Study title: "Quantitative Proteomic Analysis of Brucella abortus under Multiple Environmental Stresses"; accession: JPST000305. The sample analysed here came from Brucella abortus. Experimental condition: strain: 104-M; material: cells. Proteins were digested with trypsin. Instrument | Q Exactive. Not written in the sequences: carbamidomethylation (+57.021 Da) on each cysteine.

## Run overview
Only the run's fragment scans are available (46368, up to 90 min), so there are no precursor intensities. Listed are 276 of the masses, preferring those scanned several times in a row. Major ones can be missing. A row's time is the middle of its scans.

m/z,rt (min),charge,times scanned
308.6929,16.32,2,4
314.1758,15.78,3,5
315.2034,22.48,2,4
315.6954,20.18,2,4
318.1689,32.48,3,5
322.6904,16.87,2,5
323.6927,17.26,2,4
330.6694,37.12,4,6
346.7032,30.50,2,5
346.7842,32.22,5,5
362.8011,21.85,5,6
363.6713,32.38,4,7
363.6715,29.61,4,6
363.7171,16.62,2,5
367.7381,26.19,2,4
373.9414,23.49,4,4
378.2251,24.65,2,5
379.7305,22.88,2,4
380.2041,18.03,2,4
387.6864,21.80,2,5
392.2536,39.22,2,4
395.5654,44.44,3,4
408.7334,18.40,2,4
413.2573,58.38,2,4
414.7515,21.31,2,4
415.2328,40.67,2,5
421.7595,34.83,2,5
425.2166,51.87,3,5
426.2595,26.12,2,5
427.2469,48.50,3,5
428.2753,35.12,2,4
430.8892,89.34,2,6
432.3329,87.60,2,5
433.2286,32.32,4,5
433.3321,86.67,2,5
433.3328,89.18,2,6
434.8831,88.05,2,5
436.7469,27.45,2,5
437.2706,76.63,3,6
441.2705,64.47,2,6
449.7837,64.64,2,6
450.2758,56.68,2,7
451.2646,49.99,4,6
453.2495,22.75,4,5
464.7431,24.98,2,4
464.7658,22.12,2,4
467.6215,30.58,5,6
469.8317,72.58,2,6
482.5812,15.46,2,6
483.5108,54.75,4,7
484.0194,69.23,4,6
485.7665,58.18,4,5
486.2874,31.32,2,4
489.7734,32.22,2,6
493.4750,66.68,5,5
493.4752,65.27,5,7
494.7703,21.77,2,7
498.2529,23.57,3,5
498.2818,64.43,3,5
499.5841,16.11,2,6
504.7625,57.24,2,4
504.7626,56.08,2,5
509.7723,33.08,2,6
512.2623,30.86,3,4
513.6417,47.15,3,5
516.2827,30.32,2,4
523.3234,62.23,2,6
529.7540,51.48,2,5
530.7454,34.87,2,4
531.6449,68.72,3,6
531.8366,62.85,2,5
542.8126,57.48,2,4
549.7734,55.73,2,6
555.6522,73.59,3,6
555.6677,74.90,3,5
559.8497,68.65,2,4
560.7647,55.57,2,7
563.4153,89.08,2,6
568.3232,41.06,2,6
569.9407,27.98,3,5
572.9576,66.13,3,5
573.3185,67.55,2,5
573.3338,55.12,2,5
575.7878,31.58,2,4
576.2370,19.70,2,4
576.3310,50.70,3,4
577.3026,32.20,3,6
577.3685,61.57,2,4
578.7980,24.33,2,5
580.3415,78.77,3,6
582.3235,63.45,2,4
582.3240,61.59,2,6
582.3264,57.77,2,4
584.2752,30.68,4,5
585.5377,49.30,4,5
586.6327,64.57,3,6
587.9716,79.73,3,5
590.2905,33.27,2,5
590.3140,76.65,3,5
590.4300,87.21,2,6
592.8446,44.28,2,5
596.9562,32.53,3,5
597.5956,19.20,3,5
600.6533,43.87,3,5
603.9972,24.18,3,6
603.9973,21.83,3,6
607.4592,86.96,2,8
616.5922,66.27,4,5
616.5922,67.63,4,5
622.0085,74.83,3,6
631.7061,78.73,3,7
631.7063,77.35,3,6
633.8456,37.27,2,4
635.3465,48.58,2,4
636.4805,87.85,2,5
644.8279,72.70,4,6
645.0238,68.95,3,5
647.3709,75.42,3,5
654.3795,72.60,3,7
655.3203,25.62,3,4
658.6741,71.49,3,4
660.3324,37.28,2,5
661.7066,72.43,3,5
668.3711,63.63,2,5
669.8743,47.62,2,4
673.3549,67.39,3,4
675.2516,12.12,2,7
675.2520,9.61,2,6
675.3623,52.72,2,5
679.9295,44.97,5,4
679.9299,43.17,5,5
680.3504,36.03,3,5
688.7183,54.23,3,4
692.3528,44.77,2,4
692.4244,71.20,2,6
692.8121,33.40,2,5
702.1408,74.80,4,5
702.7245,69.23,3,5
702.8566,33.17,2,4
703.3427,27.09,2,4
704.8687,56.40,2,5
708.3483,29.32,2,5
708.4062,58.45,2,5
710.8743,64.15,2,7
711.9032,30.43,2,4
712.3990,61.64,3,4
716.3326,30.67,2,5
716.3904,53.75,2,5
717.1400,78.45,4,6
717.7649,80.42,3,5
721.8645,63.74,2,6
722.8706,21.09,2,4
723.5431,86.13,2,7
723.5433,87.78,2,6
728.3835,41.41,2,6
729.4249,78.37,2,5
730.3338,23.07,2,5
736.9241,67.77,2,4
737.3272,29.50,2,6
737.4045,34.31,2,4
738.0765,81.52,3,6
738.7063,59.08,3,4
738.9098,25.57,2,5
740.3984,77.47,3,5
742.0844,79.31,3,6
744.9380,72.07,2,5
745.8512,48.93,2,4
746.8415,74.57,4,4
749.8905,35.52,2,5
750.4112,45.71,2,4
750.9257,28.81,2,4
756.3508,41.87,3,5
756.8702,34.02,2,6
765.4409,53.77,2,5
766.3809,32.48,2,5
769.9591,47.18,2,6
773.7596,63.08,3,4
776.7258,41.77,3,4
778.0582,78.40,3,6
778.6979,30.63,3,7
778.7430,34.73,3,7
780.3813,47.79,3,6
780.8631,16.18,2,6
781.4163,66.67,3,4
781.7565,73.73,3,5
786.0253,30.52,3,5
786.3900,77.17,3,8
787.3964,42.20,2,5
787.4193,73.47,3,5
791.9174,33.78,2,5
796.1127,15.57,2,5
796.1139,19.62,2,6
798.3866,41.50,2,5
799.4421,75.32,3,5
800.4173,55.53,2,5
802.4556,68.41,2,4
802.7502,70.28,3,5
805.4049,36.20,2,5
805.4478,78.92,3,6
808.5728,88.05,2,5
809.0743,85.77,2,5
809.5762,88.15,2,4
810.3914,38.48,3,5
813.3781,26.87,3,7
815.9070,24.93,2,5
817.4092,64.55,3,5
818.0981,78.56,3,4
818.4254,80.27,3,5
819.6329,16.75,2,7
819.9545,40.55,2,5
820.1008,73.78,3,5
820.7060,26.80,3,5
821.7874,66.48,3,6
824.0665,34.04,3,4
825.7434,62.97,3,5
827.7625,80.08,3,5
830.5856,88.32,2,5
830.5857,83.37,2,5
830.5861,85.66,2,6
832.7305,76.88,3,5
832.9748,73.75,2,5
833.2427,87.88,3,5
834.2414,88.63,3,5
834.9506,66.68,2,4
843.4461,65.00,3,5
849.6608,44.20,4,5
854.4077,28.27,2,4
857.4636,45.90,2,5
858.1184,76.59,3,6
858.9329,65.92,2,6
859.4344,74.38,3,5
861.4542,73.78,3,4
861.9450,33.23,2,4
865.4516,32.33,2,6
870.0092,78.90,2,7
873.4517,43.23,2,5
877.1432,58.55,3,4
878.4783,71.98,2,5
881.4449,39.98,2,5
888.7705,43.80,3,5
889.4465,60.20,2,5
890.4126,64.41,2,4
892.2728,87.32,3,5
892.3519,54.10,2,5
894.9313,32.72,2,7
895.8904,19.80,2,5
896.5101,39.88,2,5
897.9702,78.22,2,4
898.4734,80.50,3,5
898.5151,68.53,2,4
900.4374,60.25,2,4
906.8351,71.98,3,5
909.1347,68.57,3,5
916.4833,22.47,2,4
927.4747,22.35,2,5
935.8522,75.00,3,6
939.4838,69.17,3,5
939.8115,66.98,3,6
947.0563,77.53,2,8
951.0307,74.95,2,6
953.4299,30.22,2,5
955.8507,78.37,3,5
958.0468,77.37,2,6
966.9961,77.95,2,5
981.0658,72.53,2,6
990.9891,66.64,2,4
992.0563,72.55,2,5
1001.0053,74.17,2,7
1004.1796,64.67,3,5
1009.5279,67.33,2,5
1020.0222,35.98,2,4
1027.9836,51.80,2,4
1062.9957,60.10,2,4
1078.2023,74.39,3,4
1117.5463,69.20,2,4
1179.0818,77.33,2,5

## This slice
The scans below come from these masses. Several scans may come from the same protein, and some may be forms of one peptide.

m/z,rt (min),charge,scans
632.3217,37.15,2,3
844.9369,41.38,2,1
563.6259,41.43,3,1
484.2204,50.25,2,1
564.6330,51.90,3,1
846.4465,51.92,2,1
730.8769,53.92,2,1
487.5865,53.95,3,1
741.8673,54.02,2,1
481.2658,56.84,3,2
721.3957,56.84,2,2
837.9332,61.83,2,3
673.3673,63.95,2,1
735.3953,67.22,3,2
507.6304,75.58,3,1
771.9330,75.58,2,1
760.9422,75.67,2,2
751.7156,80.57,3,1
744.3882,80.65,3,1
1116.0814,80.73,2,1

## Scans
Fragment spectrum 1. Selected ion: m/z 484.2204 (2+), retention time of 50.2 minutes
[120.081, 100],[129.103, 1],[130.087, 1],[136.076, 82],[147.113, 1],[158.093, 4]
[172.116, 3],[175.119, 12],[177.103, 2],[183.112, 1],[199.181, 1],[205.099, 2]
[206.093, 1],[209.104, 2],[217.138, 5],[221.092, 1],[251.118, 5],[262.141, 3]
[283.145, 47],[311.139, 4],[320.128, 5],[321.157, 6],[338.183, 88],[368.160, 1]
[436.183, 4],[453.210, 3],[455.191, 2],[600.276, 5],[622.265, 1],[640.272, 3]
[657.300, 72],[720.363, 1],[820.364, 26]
Assigned peaks:
ion	m/z
y1 +R	175.12
y2 +Y	338.18
y3 +D	453.21
y4 +F	600.28
y5 +G	657.30
y6 +Y	820.36
b2 +FY	311.14
b3 +G	368.16
y1-NH3	158.09
y2-NH3	321.16
y3-NH3	436.18
y5-NH3	640.27
a2	283.15
GF-CO internal	177.10
GF internal	205.10
YG internal	221.09
Imm-F	120.08
Imm-Y	136.08
ID: FYGFDYR (prob. 99%)

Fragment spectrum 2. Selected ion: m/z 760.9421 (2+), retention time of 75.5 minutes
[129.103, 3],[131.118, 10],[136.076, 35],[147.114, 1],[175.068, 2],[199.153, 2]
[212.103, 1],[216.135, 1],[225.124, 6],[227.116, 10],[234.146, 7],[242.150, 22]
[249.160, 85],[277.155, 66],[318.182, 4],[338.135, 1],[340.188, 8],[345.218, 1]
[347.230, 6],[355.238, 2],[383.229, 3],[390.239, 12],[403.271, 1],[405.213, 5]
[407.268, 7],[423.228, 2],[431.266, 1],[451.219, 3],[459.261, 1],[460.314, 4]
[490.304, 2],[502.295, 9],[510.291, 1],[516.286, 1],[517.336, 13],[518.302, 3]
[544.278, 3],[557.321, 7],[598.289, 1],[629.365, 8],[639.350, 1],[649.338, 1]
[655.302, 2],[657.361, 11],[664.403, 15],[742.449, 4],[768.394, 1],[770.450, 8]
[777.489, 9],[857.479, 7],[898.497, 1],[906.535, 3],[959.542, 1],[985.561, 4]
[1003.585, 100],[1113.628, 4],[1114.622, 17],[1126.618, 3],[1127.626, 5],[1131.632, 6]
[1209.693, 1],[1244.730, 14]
Assigned peaks:
ion	m/z
y1 +K	147.11
y2 +S	234.15
y3 +L	347.23
y4 +L	460.31
y5 +G	517.34
y6 +F	664.40
y7 +I	777.49
y8 +E	906.54
y9 +P	1003.59
y9++	502.30
y11 +LQ	1244.73
b2 +YI	277.16
b3 +L	390.24
b4 +Q	518.30
b7 +PEI	857.48
y1-H2O	129.10
y2-H2O	216.14
y10-H2O	1113.63
y10-NH3	1114.62
y10-H2O++	557.32
a2	249.16
a4	490.30
LQ internal	242.15
IFG internal	318.18
PEI internal	340.19
IFGL internal	431.27
PEIFG internal	544.28
PEIFGL internal	657.36
Imm-Y	136.08
ID: YILQPEIFGLLSK (prob. 99%)

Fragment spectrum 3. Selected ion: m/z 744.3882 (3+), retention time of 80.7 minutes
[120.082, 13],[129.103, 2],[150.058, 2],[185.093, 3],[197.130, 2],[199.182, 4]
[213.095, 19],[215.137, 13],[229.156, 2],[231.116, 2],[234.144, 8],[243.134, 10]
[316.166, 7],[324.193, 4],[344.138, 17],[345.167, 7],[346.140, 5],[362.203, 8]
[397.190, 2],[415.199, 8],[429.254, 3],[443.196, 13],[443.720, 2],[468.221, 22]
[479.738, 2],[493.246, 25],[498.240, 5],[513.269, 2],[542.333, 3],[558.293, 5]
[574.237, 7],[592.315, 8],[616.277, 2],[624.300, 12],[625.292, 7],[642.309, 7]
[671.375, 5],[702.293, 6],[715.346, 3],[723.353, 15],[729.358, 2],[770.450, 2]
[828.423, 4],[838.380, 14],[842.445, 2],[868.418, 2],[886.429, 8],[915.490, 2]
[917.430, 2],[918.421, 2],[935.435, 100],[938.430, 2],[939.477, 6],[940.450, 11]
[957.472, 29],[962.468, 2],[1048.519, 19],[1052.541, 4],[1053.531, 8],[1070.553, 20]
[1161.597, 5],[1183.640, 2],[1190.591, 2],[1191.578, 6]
Assigned peaks:
ion	m/z
y2 +SK	234.14
y3 +Q	362.20
y4 +M	493.25
y5 +V	592.32
y6 +M	723.35
y7 +D	838.38
y8 +P	935.44
y8++	468.22
y9 +L	1048.52
y10 +L	1161.60
b2 +EL	243.13
b5 +VGN	513.27
b6 +E	642.31
b8 +PF	886.43
b9 +A	957.47
b10 +L	1070.55
b11 +L	1183.64
y1-H2O	129.10
y8-H2O	917.43
y8-NH3	918.42
b3-H2O	324.19
b6-H2O	624.30
b6-NH3	625.29
b8-H2O	868.42
b9-NH3	940.45
b10-H2O	1052.54
b10-NH3	1053.53
a2	215.14
MV internal	231.12
PFA internal	316.17
PDMV internal	443.20
PFALL internal	542.33
PDMVM internal	574.24
PDMVMQ internal	702.29
Imm-F	120.08
ID: ELVGNEPFALLLPDMVMQSK (prob. 99%)

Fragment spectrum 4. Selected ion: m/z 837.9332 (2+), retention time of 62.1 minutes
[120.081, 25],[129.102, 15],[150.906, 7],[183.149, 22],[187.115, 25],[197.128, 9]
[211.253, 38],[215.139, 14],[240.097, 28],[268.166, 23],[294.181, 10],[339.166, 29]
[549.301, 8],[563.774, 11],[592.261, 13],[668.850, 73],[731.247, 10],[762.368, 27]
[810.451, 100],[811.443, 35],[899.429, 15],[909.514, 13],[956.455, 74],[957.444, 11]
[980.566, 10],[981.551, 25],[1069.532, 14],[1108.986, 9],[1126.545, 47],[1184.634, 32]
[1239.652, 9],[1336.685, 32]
Assigned peaks:
ion	m/z
y4	592.26
y6 +AV	762.37
y7 +H	899.43
y8 +G	956.46
y9 +L	1069.53
y10 +G	1126.55
y10++	563.77
y11 +L	1239.65
y12 +P	1336.69
y12++	668.85
b2 +[-17.0265]-QQ	240.10
b3 +V	339.17
b5 +PL	549.30
VP internal	197.13
PLG internal	268.17
ID: [-17.0265]-QQVPLGLGHAVWCAR (prob. 99%)

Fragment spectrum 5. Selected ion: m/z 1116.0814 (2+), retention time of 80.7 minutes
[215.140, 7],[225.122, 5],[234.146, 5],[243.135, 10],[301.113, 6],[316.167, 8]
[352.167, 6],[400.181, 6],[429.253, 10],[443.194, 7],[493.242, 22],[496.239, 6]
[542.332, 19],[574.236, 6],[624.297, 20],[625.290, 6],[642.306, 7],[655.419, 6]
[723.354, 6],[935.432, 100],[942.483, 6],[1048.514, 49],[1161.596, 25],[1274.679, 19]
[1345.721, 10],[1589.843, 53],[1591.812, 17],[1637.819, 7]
The same neutral mass as scan 3, in a different charge state and at about the same time. Recurring here: scan 3's b2, b6, y2, y4, y6, y8, y9 and y10.
Assigned peaks:
ion	m/z
y2 +SK	234.15
y4 +MQ	493.24
y6 +MV	723.35
y8 +PD	935.43
y9 +L	1048.51
y10 +L	1161.60
y11 +L	1274.68
y12 +A	1345.72
y14 +PF	1589.84
b2 +EL	243.14
b6	642.31
b2-H2O	225.12
b5-NH3	496.24
b6-H2O	624.30
b6-NH3	625.29
a2	215.14
GNE internal	301.11
PFA internal	316.17
VGNE internal	400.18
PFAL internal	429.25
PDMV internal	443.19
PFALL internal	542.33
PDMVM internal	574.24
PFALLL internal	655.42
ID: ELVGNEPFALLLPDMVMQSK (prob. 99%)

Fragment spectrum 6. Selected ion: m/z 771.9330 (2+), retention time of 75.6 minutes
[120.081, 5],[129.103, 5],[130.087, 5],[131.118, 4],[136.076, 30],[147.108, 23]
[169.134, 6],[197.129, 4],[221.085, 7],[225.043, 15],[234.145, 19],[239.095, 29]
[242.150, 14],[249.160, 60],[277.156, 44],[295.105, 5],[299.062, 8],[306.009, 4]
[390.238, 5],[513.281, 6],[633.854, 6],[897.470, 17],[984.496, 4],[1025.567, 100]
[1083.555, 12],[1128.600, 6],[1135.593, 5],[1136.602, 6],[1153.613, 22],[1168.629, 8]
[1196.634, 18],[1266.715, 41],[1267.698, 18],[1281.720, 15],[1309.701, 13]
Compared with scan 2, the neutral mass is about 21.98 Da heavier. Shared peaks include scan 2's b2, b3 and y2. Moved by the same mass, divided by the ion's charge: scan 2's y9 to 1025.57, y9++ to 513.28, y11 to 1266.72.
Assigned peaks:
ion	m/z
y2 +SK	234.15
y9	1025.57
y9++	513.28
y10 +Q	1153.61
y11 +L	1266.72
y11++	633.85
b2 +YI	277.16
b3 +L	390.24
b9	1083.56
b10 +L	1196.63
b11 +L	1309.70
y1-H2O	129.10
y1-NH3	130.09
y10-H2O	1135.59
y10-NH3	1136.60
a2	249.16
a11	1281.72
LQ internal	242.15
Imm-F	120.08
Imm-Y	136.08
ID: YILQPEIFGLLSK plus a sodium ion in place of a proton (+21.982 Da), site not determined (prob. 90%)

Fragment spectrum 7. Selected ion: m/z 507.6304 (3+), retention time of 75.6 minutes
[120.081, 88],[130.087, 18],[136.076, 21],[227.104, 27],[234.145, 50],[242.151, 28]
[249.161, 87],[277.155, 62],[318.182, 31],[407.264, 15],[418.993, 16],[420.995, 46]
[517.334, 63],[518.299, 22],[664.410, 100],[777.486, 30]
The same neutral mass as scan 2, in a different charge state and at about the same time. Shared peaks include scan 2's b2, b4, y2, y5, y6 and y7.
Assigned peaks:
ion	m/z
y2 +SK	234.15
y5 +GLL	517.33
y6 +F	664.41
y7 +I	777.49
b2 +YI	277.16
b4 +LQ	518.30
y1-NH3	130.09
a2	249.16
PE internal	227.10
LQ internal	242.15
IFG internal	318.18
Imm-F	120.08
Imm-Y	136.08
ID: YILQPEIFGLLSK (prob. 99%)

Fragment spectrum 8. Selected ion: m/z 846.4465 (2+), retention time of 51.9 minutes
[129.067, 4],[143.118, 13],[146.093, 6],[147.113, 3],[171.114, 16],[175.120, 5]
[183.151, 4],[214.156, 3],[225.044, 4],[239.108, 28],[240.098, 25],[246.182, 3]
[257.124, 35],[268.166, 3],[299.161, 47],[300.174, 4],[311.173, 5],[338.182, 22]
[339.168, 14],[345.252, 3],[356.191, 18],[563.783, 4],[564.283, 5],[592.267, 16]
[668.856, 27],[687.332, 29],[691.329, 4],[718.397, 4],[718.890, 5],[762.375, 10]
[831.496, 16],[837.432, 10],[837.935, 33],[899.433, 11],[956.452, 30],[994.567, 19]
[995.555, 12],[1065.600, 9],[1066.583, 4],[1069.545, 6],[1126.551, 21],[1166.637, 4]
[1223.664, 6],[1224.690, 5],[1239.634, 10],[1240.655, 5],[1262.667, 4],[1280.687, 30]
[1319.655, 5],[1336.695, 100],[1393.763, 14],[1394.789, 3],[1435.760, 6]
Relative to scan 4, the neutral mass is about 17.03 Da heavier. The peaks in common include that scan's y7, y8, y9, y10, y10++, y11, y12 and y12++. Shifted by that mass: that scan's b2 to 257.12, b3 to 356.19.
Assigned peaks:
ion	m/z
y1 +R	175.12
y4 +WCA	592.27
y5 +V	691.33
y6 +A	762.38
y7 +H	899.43
y8 +G	956.45
y9 +L	1069.55
y10 +G	1126.55
y10++	563.78
y11 +L	1239.63
y12 +P	1336.70
y12++	668.86
y13 +V	1435.76
y13++	718.40
b2 +QQ	257.12
b3 +V	356.19
y12-NH3	1319.66
b2-NH3	240.10
b3-H2O	338.18
b3-NH3	339.17
parent-H2O++	837.43
parent-NH3++	837.94
PLG internal	268.17
y10++ iso1	564.28
ID: QQVPLGLGHAVWCAR (prob. 99%)
Probable second peptide in the scan: AVQIGGTAYGTTQVVVK [z=2] - y1 147.11, b2 171.11, y2 246.18, y3 345.25, y8 831.50, y10 1065.60, y11 1166.64, y12 1223.66, y13 1280.69, y14 1393.76

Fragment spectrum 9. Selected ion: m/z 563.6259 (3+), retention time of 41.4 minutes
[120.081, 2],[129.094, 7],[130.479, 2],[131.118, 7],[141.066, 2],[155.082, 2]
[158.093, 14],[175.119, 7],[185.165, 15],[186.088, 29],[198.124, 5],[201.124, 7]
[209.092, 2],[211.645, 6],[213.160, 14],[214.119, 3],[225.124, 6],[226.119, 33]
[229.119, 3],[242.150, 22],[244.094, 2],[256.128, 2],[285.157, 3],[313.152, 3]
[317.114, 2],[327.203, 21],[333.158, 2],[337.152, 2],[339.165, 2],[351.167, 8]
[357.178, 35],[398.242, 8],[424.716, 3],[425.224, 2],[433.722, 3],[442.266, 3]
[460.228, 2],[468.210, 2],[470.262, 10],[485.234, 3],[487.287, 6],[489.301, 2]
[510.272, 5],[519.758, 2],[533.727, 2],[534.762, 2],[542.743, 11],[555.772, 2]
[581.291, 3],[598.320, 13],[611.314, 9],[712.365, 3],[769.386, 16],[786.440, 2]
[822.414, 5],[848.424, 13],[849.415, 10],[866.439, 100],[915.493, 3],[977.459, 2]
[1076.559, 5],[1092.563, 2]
Assigned peaks:
ion	m/z
y1 +R	175.12
y4 +SFT	510.27
y5 +T	611.31
y6 +T	712.37
y7 +G	769.39
y8 +P	866.44
y8++	433.72
b2 +LQ	242.15
b3 +D	357.18
b4 +L	470.26
b5 +Q	598.32
y1-NH3	158.09
y8-H2O	848.42
y8-NH3	849.42
y8-H2O++	424.72
b2-NH3	225.12
b3-H2O	339.17
b5-NH3	581.29
a4	442.27
PG internal	155.08
QP-CO internal	198.12
DL-CO internal	201.12
QP internal	226.12
DL internal	229.12
QD internal	244.09
PGT internal	256.13
QDLQ internal	485.23
Imm-F	120.08
ID: LQDLQPQPGTTSFTR (prob. 99%)

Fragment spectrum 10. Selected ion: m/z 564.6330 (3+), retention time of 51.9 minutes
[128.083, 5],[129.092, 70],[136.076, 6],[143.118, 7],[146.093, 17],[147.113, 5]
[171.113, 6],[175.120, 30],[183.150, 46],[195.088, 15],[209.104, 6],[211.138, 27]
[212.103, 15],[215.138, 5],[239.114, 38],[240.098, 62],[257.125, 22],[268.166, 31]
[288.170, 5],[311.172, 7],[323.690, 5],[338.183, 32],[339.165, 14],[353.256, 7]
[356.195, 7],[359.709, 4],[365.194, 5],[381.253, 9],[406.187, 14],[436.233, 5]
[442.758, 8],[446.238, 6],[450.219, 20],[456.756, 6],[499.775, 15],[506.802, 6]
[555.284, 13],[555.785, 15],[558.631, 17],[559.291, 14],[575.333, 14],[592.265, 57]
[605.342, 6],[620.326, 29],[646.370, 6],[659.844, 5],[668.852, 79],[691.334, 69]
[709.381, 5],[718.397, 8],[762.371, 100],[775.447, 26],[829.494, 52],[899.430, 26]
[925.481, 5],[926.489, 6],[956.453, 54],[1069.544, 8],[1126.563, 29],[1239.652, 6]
The same neutral mass as scan 8, in a different charge state and at about the same time. Recurring here: that scan's y6, y7, y8, y9, y10, y11, y12++ and y13++.
Assigned peaks:
ion	m/z
y1 +R	175.12
y3 +CA	406.19
y4 +W	592.27
y5 +V	691.33
y6 +A	762.37
y7 +H	899.43
y7++	450.22
y8 +G	956.45
y9 +L	1069.54
y10 +G	1126.56
y11 +L	1239.65
y11++	620.33
y12++ +P	668.85
y12+++	446.24
y13++ +V	718.40
b2 +QQ	257.13
b3 +V	356.20
y3-NH3++	195.09
b2-H2O	239.11
b2-NH3	240.10
b3-H2O	338.18
b3-NH3	339.17
b6-H2O	605.34
b8-H2O	775.45
b9-H2O++	456.76
parent-H2O+++	558.63
LG-CO internal	143.12
LG internal	171.11
HA internal	209.10
PLG internal	268.17
GLGH internal	365.19
PLGL internal	381.25
PLGLGH internal	575.33
ID: QQVPLGLGHAVWCAR (prob. 99%)

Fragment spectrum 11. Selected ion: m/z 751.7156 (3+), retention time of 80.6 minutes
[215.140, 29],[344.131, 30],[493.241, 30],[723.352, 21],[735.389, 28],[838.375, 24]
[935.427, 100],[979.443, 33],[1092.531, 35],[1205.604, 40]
Assigned peaks:
ion	m/z
y4	493.24
y6 +MV	723.35
y7 +D	838.38
y8 +P	935.43
b9	979.44
b10 +L	1092.53
b11 +L	1205.60
ID: ELVGNEPFALLLPDMVMQSK with a sodium ion in place of a proton (+21.982 Da) (unlocalised) (prob. 40%); alternatively something unlisted (prob. 60%)

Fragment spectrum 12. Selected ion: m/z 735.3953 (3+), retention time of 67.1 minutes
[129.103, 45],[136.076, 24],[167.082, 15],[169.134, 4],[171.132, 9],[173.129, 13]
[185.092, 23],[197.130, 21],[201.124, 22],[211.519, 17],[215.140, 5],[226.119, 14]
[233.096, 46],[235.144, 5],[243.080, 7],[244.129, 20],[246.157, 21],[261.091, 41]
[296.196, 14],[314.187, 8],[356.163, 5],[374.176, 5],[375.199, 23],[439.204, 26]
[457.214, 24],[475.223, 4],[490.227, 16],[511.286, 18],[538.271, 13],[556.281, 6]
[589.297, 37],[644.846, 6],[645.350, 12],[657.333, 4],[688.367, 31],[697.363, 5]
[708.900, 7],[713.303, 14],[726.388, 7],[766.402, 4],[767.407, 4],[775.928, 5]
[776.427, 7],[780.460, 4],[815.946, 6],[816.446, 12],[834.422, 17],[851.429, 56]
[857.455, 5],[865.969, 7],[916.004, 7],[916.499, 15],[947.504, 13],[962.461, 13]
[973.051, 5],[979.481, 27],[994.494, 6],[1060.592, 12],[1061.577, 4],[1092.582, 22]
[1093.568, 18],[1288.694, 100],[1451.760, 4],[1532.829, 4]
Assigned peaks:
ion	m/z
y2 +AR	246.16
y3 +E	375.20
y4 +D	490.23
y5 +V	589.30
y6 +V	688.37
y7 +Y	851.43
y8 +Q	979.48
y9 +I	1092.58
y11 +PV	1288.69
y11++	644.85
y12++ +K	708.90
y14++ +VD	815.95
y16++ +TV	916.00
b2 +EM	261.09
b3 +L	374.18
b4 +T	475.22
y8-NH3	962.46
y9-NH3++	538.27
b2-H2O	243.08
b3-H2O	356.16
b4-H2O	457.21
b5-H2O	556.28
a2	233.10
PV-CO internal	169.13
TV-CO internal	173.13
PV internal	197.13
TV internal	201.12
LT internal	215.14
DK internal	244.13
Imm-Y	136.08
y14++ iso1	816.45
y16++ iso1	916.50
ID: EMLTVVDKPVIQYVVDEAR (prob. 99%)

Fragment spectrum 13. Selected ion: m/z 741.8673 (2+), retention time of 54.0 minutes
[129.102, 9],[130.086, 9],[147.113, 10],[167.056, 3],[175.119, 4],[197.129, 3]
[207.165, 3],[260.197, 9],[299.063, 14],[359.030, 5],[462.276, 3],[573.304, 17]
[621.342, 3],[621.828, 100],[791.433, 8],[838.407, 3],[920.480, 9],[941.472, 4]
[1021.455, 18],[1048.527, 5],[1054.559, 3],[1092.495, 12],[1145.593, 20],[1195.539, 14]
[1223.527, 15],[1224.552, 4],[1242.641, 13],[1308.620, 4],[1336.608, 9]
Assigned peaks:
ion	m/z
y1 +K	147.11
y2 +L	260.20
y4 +AM	462.28
y8	941.47
y9 +I	1054.56
b10	1021.46
b11 +A	1092.50
b12 +M	1223.53
b13 +L	1336.61
y1-H2O	129.10
y1-NH3	130.09
a12	1195.54
a13	1308.62
ID: GAGNEIQLTDAMLK with a sodium ion in place of a proton (+21.982 Da); the site is not settled (prob. 40%); alternatively something unlisted (prob. 60%)

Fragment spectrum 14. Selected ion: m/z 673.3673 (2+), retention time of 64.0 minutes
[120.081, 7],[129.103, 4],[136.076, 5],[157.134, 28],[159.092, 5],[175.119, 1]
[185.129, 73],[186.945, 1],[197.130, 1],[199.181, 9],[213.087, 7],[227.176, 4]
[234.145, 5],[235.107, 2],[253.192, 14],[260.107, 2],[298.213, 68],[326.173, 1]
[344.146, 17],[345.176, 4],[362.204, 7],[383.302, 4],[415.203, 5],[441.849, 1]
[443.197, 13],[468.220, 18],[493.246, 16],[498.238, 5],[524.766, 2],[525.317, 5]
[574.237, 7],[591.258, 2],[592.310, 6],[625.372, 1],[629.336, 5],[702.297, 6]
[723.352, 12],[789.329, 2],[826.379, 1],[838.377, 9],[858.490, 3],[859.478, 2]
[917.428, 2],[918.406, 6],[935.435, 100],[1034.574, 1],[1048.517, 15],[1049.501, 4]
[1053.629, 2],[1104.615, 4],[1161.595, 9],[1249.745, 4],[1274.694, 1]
Compared with scan 3, the neutral mass is about 885.42 Da lighter. Shared peaks include scan 3's y4, y5, y6, y7, y8, y8++, y9 and y10. Moved by the same mass: scan 3's b10 to 185.13 (b2 here), b11 to 298.21 (b3 here).
Assigned peaks:
ion	m/z
y2 +SK	234.15
y3 +Q	362.20
y4 +M	493.25
y5 +V	592.31
y6 +M	723.35
y7 +D	838.38
y8 +P	935.44
y8++	468.22
y9 +L	1048.52
y9++	524.77
y10 +L	1161.60
y11 +L	1274.69
b2 +AL	185.13
b3 +L	298.21
y1-H2O	129.10
y3-NH3	345.18
y8-H2O	917.43
y8-NH3	918.41
y11-NH3++	629.34
a2	157.13
LL-CO internal	199.18
PD internal	213.09
LL internal	227.18
MQ internal	260.11
LPD internal	326.17
PDMV internal	443.20
PDMVM internal	574.24
PDMVMQ internal	702.30
ID: ALLLPDMVMQSK (prob. 99%)

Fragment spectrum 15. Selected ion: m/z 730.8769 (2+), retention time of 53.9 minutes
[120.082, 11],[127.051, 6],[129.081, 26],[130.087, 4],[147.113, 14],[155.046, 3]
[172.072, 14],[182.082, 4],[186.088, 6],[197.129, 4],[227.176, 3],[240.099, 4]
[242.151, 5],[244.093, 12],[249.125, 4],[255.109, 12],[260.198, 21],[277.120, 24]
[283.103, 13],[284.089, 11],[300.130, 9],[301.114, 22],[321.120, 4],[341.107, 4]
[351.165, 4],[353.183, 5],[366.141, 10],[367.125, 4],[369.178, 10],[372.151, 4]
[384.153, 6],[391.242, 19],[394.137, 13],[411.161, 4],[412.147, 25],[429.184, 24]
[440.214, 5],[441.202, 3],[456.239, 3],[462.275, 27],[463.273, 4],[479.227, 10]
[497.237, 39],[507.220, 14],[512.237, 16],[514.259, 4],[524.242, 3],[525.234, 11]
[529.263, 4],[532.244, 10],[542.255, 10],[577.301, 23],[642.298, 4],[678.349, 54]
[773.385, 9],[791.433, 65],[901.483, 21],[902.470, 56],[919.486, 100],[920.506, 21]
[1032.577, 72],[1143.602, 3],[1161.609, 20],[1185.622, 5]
Assigned peaks:
ion	m/z
y1 +K	147.11
y2 +L	260.20
y3 +M	391.24
y4 +A	462.28
y5 +D	577.30
y6 +T	678.35
y7 +L	791.43
y8 +Q	919.49
y9 +I	1032.58
y10 +E	1161.61
b3 +GAG	186.09
b4 +N	300.13
b6 +EI	542.26
y1-NH3	130.09
y8-H2O	901.48
y8-NH3	902.47
y10-H2O	1143.60
b4-NH3	283.10
b5-H2O	411.16
b5-NH3	412.15
b6-H2O	524.24
b6-NH3	525.23
a6	514.26
GN internal	172.07
IQ internal	242.15
NE internal	244.09
GNE internal	301.11
AGNE internal	372.15
ID: GAGNEIQLTDAMLK (prob. 99%)

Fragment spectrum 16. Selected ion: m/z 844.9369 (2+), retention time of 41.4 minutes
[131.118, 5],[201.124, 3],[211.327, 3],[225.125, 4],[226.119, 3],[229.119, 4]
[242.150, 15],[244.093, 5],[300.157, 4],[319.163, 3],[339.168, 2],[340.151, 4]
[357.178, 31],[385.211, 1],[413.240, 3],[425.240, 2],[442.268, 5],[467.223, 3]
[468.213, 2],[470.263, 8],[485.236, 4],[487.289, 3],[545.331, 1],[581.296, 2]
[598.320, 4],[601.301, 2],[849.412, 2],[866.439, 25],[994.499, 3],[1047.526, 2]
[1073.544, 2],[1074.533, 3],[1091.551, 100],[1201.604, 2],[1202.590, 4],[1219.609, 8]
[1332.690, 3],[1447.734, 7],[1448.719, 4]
The same neutral mass as scan 9, at another charge and at about the same time. Recurring here: that scan's b2, b3, b4, b5 and y8.
Assigned peaks:
ion	m/z
y8	866.44
y9 +Q	994.50
y10 +P	1091.55
y11 +Q	1219.61
y12 +L	1332.69
y13 +D	1447.73
b2 +LQ	242.15
b3 +D	357.18
b4 +L	470.26
b5 +Q	598.32
y8-NH3	849.41
y10-H2O	1073.54
y10-NH3	1074.53
y11-H2O	1201.60
y11-NH3	1202.59
y11-H2O++	601.30
b2-NH3	225.13
b3-H2O	339.17
b3-NH3	340.15
b5-NH3	581.30
a4	442.27
DL-CO internal	201.12
QP internal	226.12
DL internal	229.12
QD internal	244.09
QDLQ internal	485.24
ID: LQDLQPQPGTTSFTR (prob. 90%)

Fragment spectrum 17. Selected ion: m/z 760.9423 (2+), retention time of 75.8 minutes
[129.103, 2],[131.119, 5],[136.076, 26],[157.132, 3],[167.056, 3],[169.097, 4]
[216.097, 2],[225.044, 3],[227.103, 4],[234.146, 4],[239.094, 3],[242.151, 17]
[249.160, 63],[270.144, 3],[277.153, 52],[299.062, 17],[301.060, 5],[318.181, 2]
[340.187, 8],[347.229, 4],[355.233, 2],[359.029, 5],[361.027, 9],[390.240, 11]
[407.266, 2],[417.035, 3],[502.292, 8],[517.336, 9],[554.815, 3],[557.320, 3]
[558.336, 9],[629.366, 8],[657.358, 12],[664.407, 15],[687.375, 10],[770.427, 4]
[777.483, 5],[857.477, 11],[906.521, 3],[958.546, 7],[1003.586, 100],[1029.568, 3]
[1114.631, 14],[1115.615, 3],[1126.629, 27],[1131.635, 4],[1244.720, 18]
The same precursor as scan 2 and at about the same time. Shared peaks include scan 2's y3, y5, y6, y7, y8, y9, y9++ and y11.
Assigned peaks:
ion	m/z
y2 +SK	234.15
y3 +L	347.23
y5 +GL	517.34
y6 +F	664.41
y7 +I	777.48
y8 +E	906.52
y9 +P	1003.59
y9++	502.29
y10 +Q	1131.64
y11 +L	1244.72
b2 +YI	277.15
b3 +L	390.24
b7	857.48
y1-H2O	129.10
y10-NH3	1114.63
y10-H2O++	557.32
a2	249.16
PE internal	227.10
LQ internal	242.15
IFG internal	318.18
PEI internal	340.19
ILQ internal	355.23
PEIFGL internal	657.36
Imm-Y	136.08
ID: YILQPEIFGLLSK (prob. 99%)

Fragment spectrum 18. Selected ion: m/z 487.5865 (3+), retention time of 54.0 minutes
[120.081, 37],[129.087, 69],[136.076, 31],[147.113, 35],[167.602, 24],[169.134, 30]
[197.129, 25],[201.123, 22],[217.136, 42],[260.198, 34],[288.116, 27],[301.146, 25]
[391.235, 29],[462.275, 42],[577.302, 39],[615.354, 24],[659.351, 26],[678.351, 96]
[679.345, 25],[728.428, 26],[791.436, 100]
Same neutral mass as scan 15, at another charge and at about the same time. Shared peaks include that scan's y1, y2, y3, y4, y5, y6 and y7.
Assigned peaks:
ion	m/z
y1 +K	147.11
y2 +L	260.20
y3 +M	391.24
y4 +A	462.28
y5 +D	577.30
y6 +T	678.35
y7 +L	791.44
ID: GAGNEIQLTDAMLK (prob. 99%)

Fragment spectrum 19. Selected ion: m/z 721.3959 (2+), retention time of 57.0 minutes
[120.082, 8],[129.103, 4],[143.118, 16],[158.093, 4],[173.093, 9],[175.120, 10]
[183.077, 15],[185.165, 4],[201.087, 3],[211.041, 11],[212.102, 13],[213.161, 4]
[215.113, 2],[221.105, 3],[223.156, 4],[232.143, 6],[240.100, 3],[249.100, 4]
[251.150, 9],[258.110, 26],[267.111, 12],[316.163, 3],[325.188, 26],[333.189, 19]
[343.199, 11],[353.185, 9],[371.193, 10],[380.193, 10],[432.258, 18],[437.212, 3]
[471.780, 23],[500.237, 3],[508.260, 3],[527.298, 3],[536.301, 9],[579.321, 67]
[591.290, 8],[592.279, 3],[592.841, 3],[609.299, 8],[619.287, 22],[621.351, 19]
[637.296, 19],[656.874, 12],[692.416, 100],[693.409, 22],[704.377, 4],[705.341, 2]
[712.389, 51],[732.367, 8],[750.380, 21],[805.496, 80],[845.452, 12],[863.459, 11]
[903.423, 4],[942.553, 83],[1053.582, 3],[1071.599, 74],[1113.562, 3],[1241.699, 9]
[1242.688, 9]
Assigned peaks:
ion	m/z
y1 +R	175.12
y2 +G	232.14
y3 +T	333.19
y4 +V	432.26
y5 +F	579.32
y6 +I	692.42
y7 +L	805.50
y8 +H	942.55
y8++	471.78
y9 +E	1071.60
y9++	536.30
y10++ +I	592.84
y11 +G	1241.70
y11++	621.35
y12++ +A	656.87
b2 +EA	201.09
b3 +G	258.11
b4 +I	371.19
b5 +E	500.24
b6 +H	637.30
b7 +L	750.38
b8 +I	863.46
y1-NH3	158.09
y2-NH3	215.11
y3-NH3	316.16
y9-H2O	1053.58
y9-H2O++	527.30
b2-H2O	183.08
b3-H2O	240.10
b4-H2O	353.19
b6-H2O	619.29
b7-H2O	732.37
b8-H2O	845.45
a2	173.09
a4	343.20
a6	609.30
parent-H2O++	712.39
HL-CO internal	223.16
EH-H2O internal	249.10
HL internal	251.15
EH internal	267.11
IEH internal	380.19
GIEH internal	437.21
Imm-F	120.08
ID: EAGIEHLIFVTGR (prob. 99%)

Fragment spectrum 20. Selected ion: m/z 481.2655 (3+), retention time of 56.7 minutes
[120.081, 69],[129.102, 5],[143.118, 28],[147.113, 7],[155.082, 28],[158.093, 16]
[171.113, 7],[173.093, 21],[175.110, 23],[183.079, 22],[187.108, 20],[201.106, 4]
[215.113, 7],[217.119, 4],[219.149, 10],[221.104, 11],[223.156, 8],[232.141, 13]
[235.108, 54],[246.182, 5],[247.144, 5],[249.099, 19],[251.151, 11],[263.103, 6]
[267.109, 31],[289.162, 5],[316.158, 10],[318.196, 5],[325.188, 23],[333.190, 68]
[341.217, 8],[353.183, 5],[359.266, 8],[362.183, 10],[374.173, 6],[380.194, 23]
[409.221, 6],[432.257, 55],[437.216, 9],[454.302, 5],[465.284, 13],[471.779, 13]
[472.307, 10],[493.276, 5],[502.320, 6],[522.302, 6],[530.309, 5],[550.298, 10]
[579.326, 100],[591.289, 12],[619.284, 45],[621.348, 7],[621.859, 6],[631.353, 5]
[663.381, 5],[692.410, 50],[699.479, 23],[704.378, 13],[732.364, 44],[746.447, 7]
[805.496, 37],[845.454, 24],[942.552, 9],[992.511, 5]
The same neutral mass as scan 19, at another charge and at about the same time. Recurring here: scan 19's y3, y4, y5, y6, y7, y8, y8++ and y11++.
Assigned peaks:
ion	m/z
y2 +GR	232.14
y3 +T	333.19
y4 +V	432.26
y5 +F	579.33
y6 +I	692.41
y7 +L	805.50
y8 +H	942.55
y8++	471.78
y11++ +GIE	621.35
y1-NH3	158.09
y2-NH3	215.11
y3-NH3	316.16
b2-H2O	183.08
b4-H2O	353.18
b6-H2O	619.28
b7-H2O	732.36
b8-H2O	845.45
b9-H2O	992.51
a2	173.09
GI-CO internal	143.12
GI internal	171.11
FV-CO internal	219.15
HL-CO internal	223.16
FV internal	247.14
EH-H2O internal	249.10
HL internal	251.15
EH internal	267.11
IEH-H2O internal	362.18
IEH internal	380.19
GIEH internal	437.22
IEHL internal	493.28
Imm-F	120.08
ID: EAGIEHLIFVTGR (prob. 99%)

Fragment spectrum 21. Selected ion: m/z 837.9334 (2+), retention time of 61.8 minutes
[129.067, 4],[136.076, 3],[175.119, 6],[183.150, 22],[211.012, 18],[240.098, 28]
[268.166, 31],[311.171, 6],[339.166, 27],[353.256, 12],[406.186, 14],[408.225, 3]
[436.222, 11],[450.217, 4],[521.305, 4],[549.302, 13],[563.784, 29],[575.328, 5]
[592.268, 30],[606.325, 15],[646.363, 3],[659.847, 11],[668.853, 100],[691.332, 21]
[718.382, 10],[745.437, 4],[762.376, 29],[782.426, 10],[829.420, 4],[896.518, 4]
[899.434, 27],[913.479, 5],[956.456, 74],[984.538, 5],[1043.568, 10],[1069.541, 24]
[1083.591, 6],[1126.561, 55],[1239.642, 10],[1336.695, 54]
The same precursor as scan 4 and at about the same time. The peaks in common include that scan's y7, y8, y9, y10, y10++, y11, y12 and y12++.
Assigned peaks:
ion	m/z
y1 +R	175.12
y3 +CA	406.19
y4 +W	592.27
y5 +V	691.33
y6 +A	762.38
y7 +H	899.43
y7++	450.22
y8 +G	956.46
y9 +L	1069.54
y10 +G	1126.56
y10++	563.78
y11 +L	1239.64
y12 +P	1336.70
y12++	668.85
y13++ +V	718.38
y14++ +Q	782.43
b2 +[-17.0265]-QQ	240.10
b3 +V	339.17
b4 +P	436.22
b5 +L	549.30
b6 +G	606.33
b9 +LGH	913.48
b10 +A	984.54
b11 +V	1083.59
a3	311.17
a4	408.23
a5	521.31
parent-NH3++	829.42
PLG internal	268.17
PLGLGH internal	575.33
ID: [-17.0265]-QQVPLGLGHAVWCAR (prob. 99%)

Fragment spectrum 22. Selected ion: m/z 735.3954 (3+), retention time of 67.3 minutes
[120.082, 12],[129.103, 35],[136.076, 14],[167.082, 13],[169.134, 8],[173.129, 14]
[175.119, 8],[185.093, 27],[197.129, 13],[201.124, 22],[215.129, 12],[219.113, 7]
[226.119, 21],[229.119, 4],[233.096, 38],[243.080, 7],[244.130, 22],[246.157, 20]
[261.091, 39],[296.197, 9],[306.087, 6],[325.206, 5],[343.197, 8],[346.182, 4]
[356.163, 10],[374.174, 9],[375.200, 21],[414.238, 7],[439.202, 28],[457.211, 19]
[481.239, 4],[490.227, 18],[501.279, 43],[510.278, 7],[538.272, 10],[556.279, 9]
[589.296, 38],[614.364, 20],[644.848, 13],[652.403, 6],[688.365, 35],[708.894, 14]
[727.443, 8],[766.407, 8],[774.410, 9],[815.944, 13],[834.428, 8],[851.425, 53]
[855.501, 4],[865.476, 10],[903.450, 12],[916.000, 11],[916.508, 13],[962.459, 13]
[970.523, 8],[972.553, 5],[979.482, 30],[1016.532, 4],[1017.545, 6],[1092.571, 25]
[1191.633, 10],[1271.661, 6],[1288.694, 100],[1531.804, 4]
The same precursor as scan 12 and at about the same time. Shared peaks include scan 12's y7, y8, y9, y11, y11++, y12++, y14++ and y16++.
Assigned peaks:
ion	m/z
y1 +R	175.12
y2 +A	246.16
y3 +E	375.20
y4 +D	490.23
y5 +V	589.30
y6 +V	688.37
y7 +Y	851.43
y8 +Q	979.48
y9 +I	1092.57
y10 +V	1191.63
y11 +P	1288.69
y11++	644.85
y12++ +K	708.89
y13 +D	1531.80
y13++	766.41
y14++ +V	815.94
y15++ +V	865.48
y16++ +T	916.00
y17++ +L	972.55
b2 +EM	261.09
b3 +L	374.17
y8-NH3	962.46
y8-H2O++	481.24
y9-NH3++	538.27
y11-NH3	1271.66
b2-H2O	243.08
b3-H2O	356.16
b4-H2O	457.21
b5-H2O	556.28
a2	233.10
a3	346.18
PV-CO internal	169.13
TV-CO internal	173.13
PV internal	197.13
TV internal	201.12
DK internal	244.13
VDK internal	343.20
Imm-Y	136.08
y16++ iso1	916.51
ID: EMLTVVDKPVIQYVVDEAR (prob. 99%)

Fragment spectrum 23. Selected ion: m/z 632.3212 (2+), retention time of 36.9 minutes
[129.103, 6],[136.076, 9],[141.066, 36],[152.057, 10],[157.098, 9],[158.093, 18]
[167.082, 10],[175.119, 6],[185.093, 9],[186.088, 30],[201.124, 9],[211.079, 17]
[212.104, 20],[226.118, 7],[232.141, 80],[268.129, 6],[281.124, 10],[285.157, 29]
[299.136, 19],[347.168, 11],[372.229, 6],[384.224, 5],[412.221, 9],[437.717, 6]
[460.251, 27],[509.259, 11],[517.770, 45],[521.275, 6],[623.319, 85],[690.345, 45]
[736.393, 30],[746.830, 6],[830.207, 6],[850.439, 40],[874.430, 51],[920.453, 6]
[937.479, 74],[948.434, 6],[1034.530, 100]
Assigned peaks:
ion	m/z
y1 +R	175.12
y2 +G	232.14
y3 +N[+0.9840]	347.17
y4 +I	460.25
y5 +Y	623.32
y6 +L	736.39
y7 +N	850.44
y8 +S	937.48
y9 +P	1034.53
y9++	517.77
y1-NH3	158.09
y8-NH3	920.45
y9-NH3++	509.26
b2-H2O	141.07
b3-H2O	212.10
PS-CO internal	157.10
PS-H2O internal	167.08
PS internal	185.09
PSN-H2O internal	281.12
PSN internal	299.14
PSNL internal	412.22
Imm-Y	136.08
ID: GTAPSNLYIN[+0.9840]GR (prob. 99%)

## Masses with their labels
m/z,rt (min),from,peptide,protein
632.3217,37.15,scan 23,GTAPSNLYIN[+0.9840]GR,galU
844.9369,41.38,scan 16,LQDLQPQPGTTSFTR,galU
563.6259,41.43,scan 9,LQDLQPQPGTTSFTR,galU
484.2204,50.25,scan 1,FYGFDYR,galU
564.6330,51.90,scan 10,QQVPLGLGHAVWCAR,galU
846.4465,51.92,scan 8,QQVPLGLGHAVWCAR,galU
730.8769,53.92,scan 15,GAGNEIQLTDAMLK,galU
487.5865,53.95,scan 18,GAGNEIQLTDAMLK,galU
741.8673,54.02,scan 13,GAGNEIQLTDAMLK + a sodium ion in place of a proton (+21.982 Da) (site open) (only a guess),"galU, if the peptide is right"
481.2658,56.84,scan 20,EAGIEHLIFVTGR,galU
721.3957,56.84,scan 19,EAGIEHLIFVTGR,galU
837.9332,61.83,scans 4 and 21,[-17.0265]-QQVPLGLGHAVWCAR,galU
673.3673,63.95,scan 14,ALLLPDMVMQSK,galU
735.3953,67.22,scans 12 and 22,EMLTVVDKPVIQYVVDEAR,galU
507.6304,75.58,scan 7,YILQPEIFGLLSK,galU
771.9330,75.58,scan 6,YILQPEIFGLLSK + a sodium ion in place of a proton (+21.982 Da) (site open),galU
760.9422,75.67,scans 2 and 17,YILQPEIFGLLSK,galU
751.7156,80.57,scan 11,ELVGNEPFALLLPDMVMQSK with a sodium ion in place of a proton (+21.982 Da) (unlocalised) (only a guess),"galU, if the peptide is right"
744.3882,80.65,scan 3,ELVGNEPFALLLPDMVMQSK,galU
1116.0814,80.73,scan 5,ELVGNEPFALLLPDMVMQSK,galU

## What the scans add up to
- Scans 1, 2, 3, 4, 5, 6, 7, 8, 9, 10, 12, 14, 15, 16, 17, 18, 19, 20, 21, 22 and 23: 10 peptides of UTP--glucose-1-phosphate uridylyltransferase (galU, Q57A12). These scans cover residues 31-62, 93-142, 199-223, 227-240 and 247-253 of its 297 residues. Scans 11 and 13 may belong here too.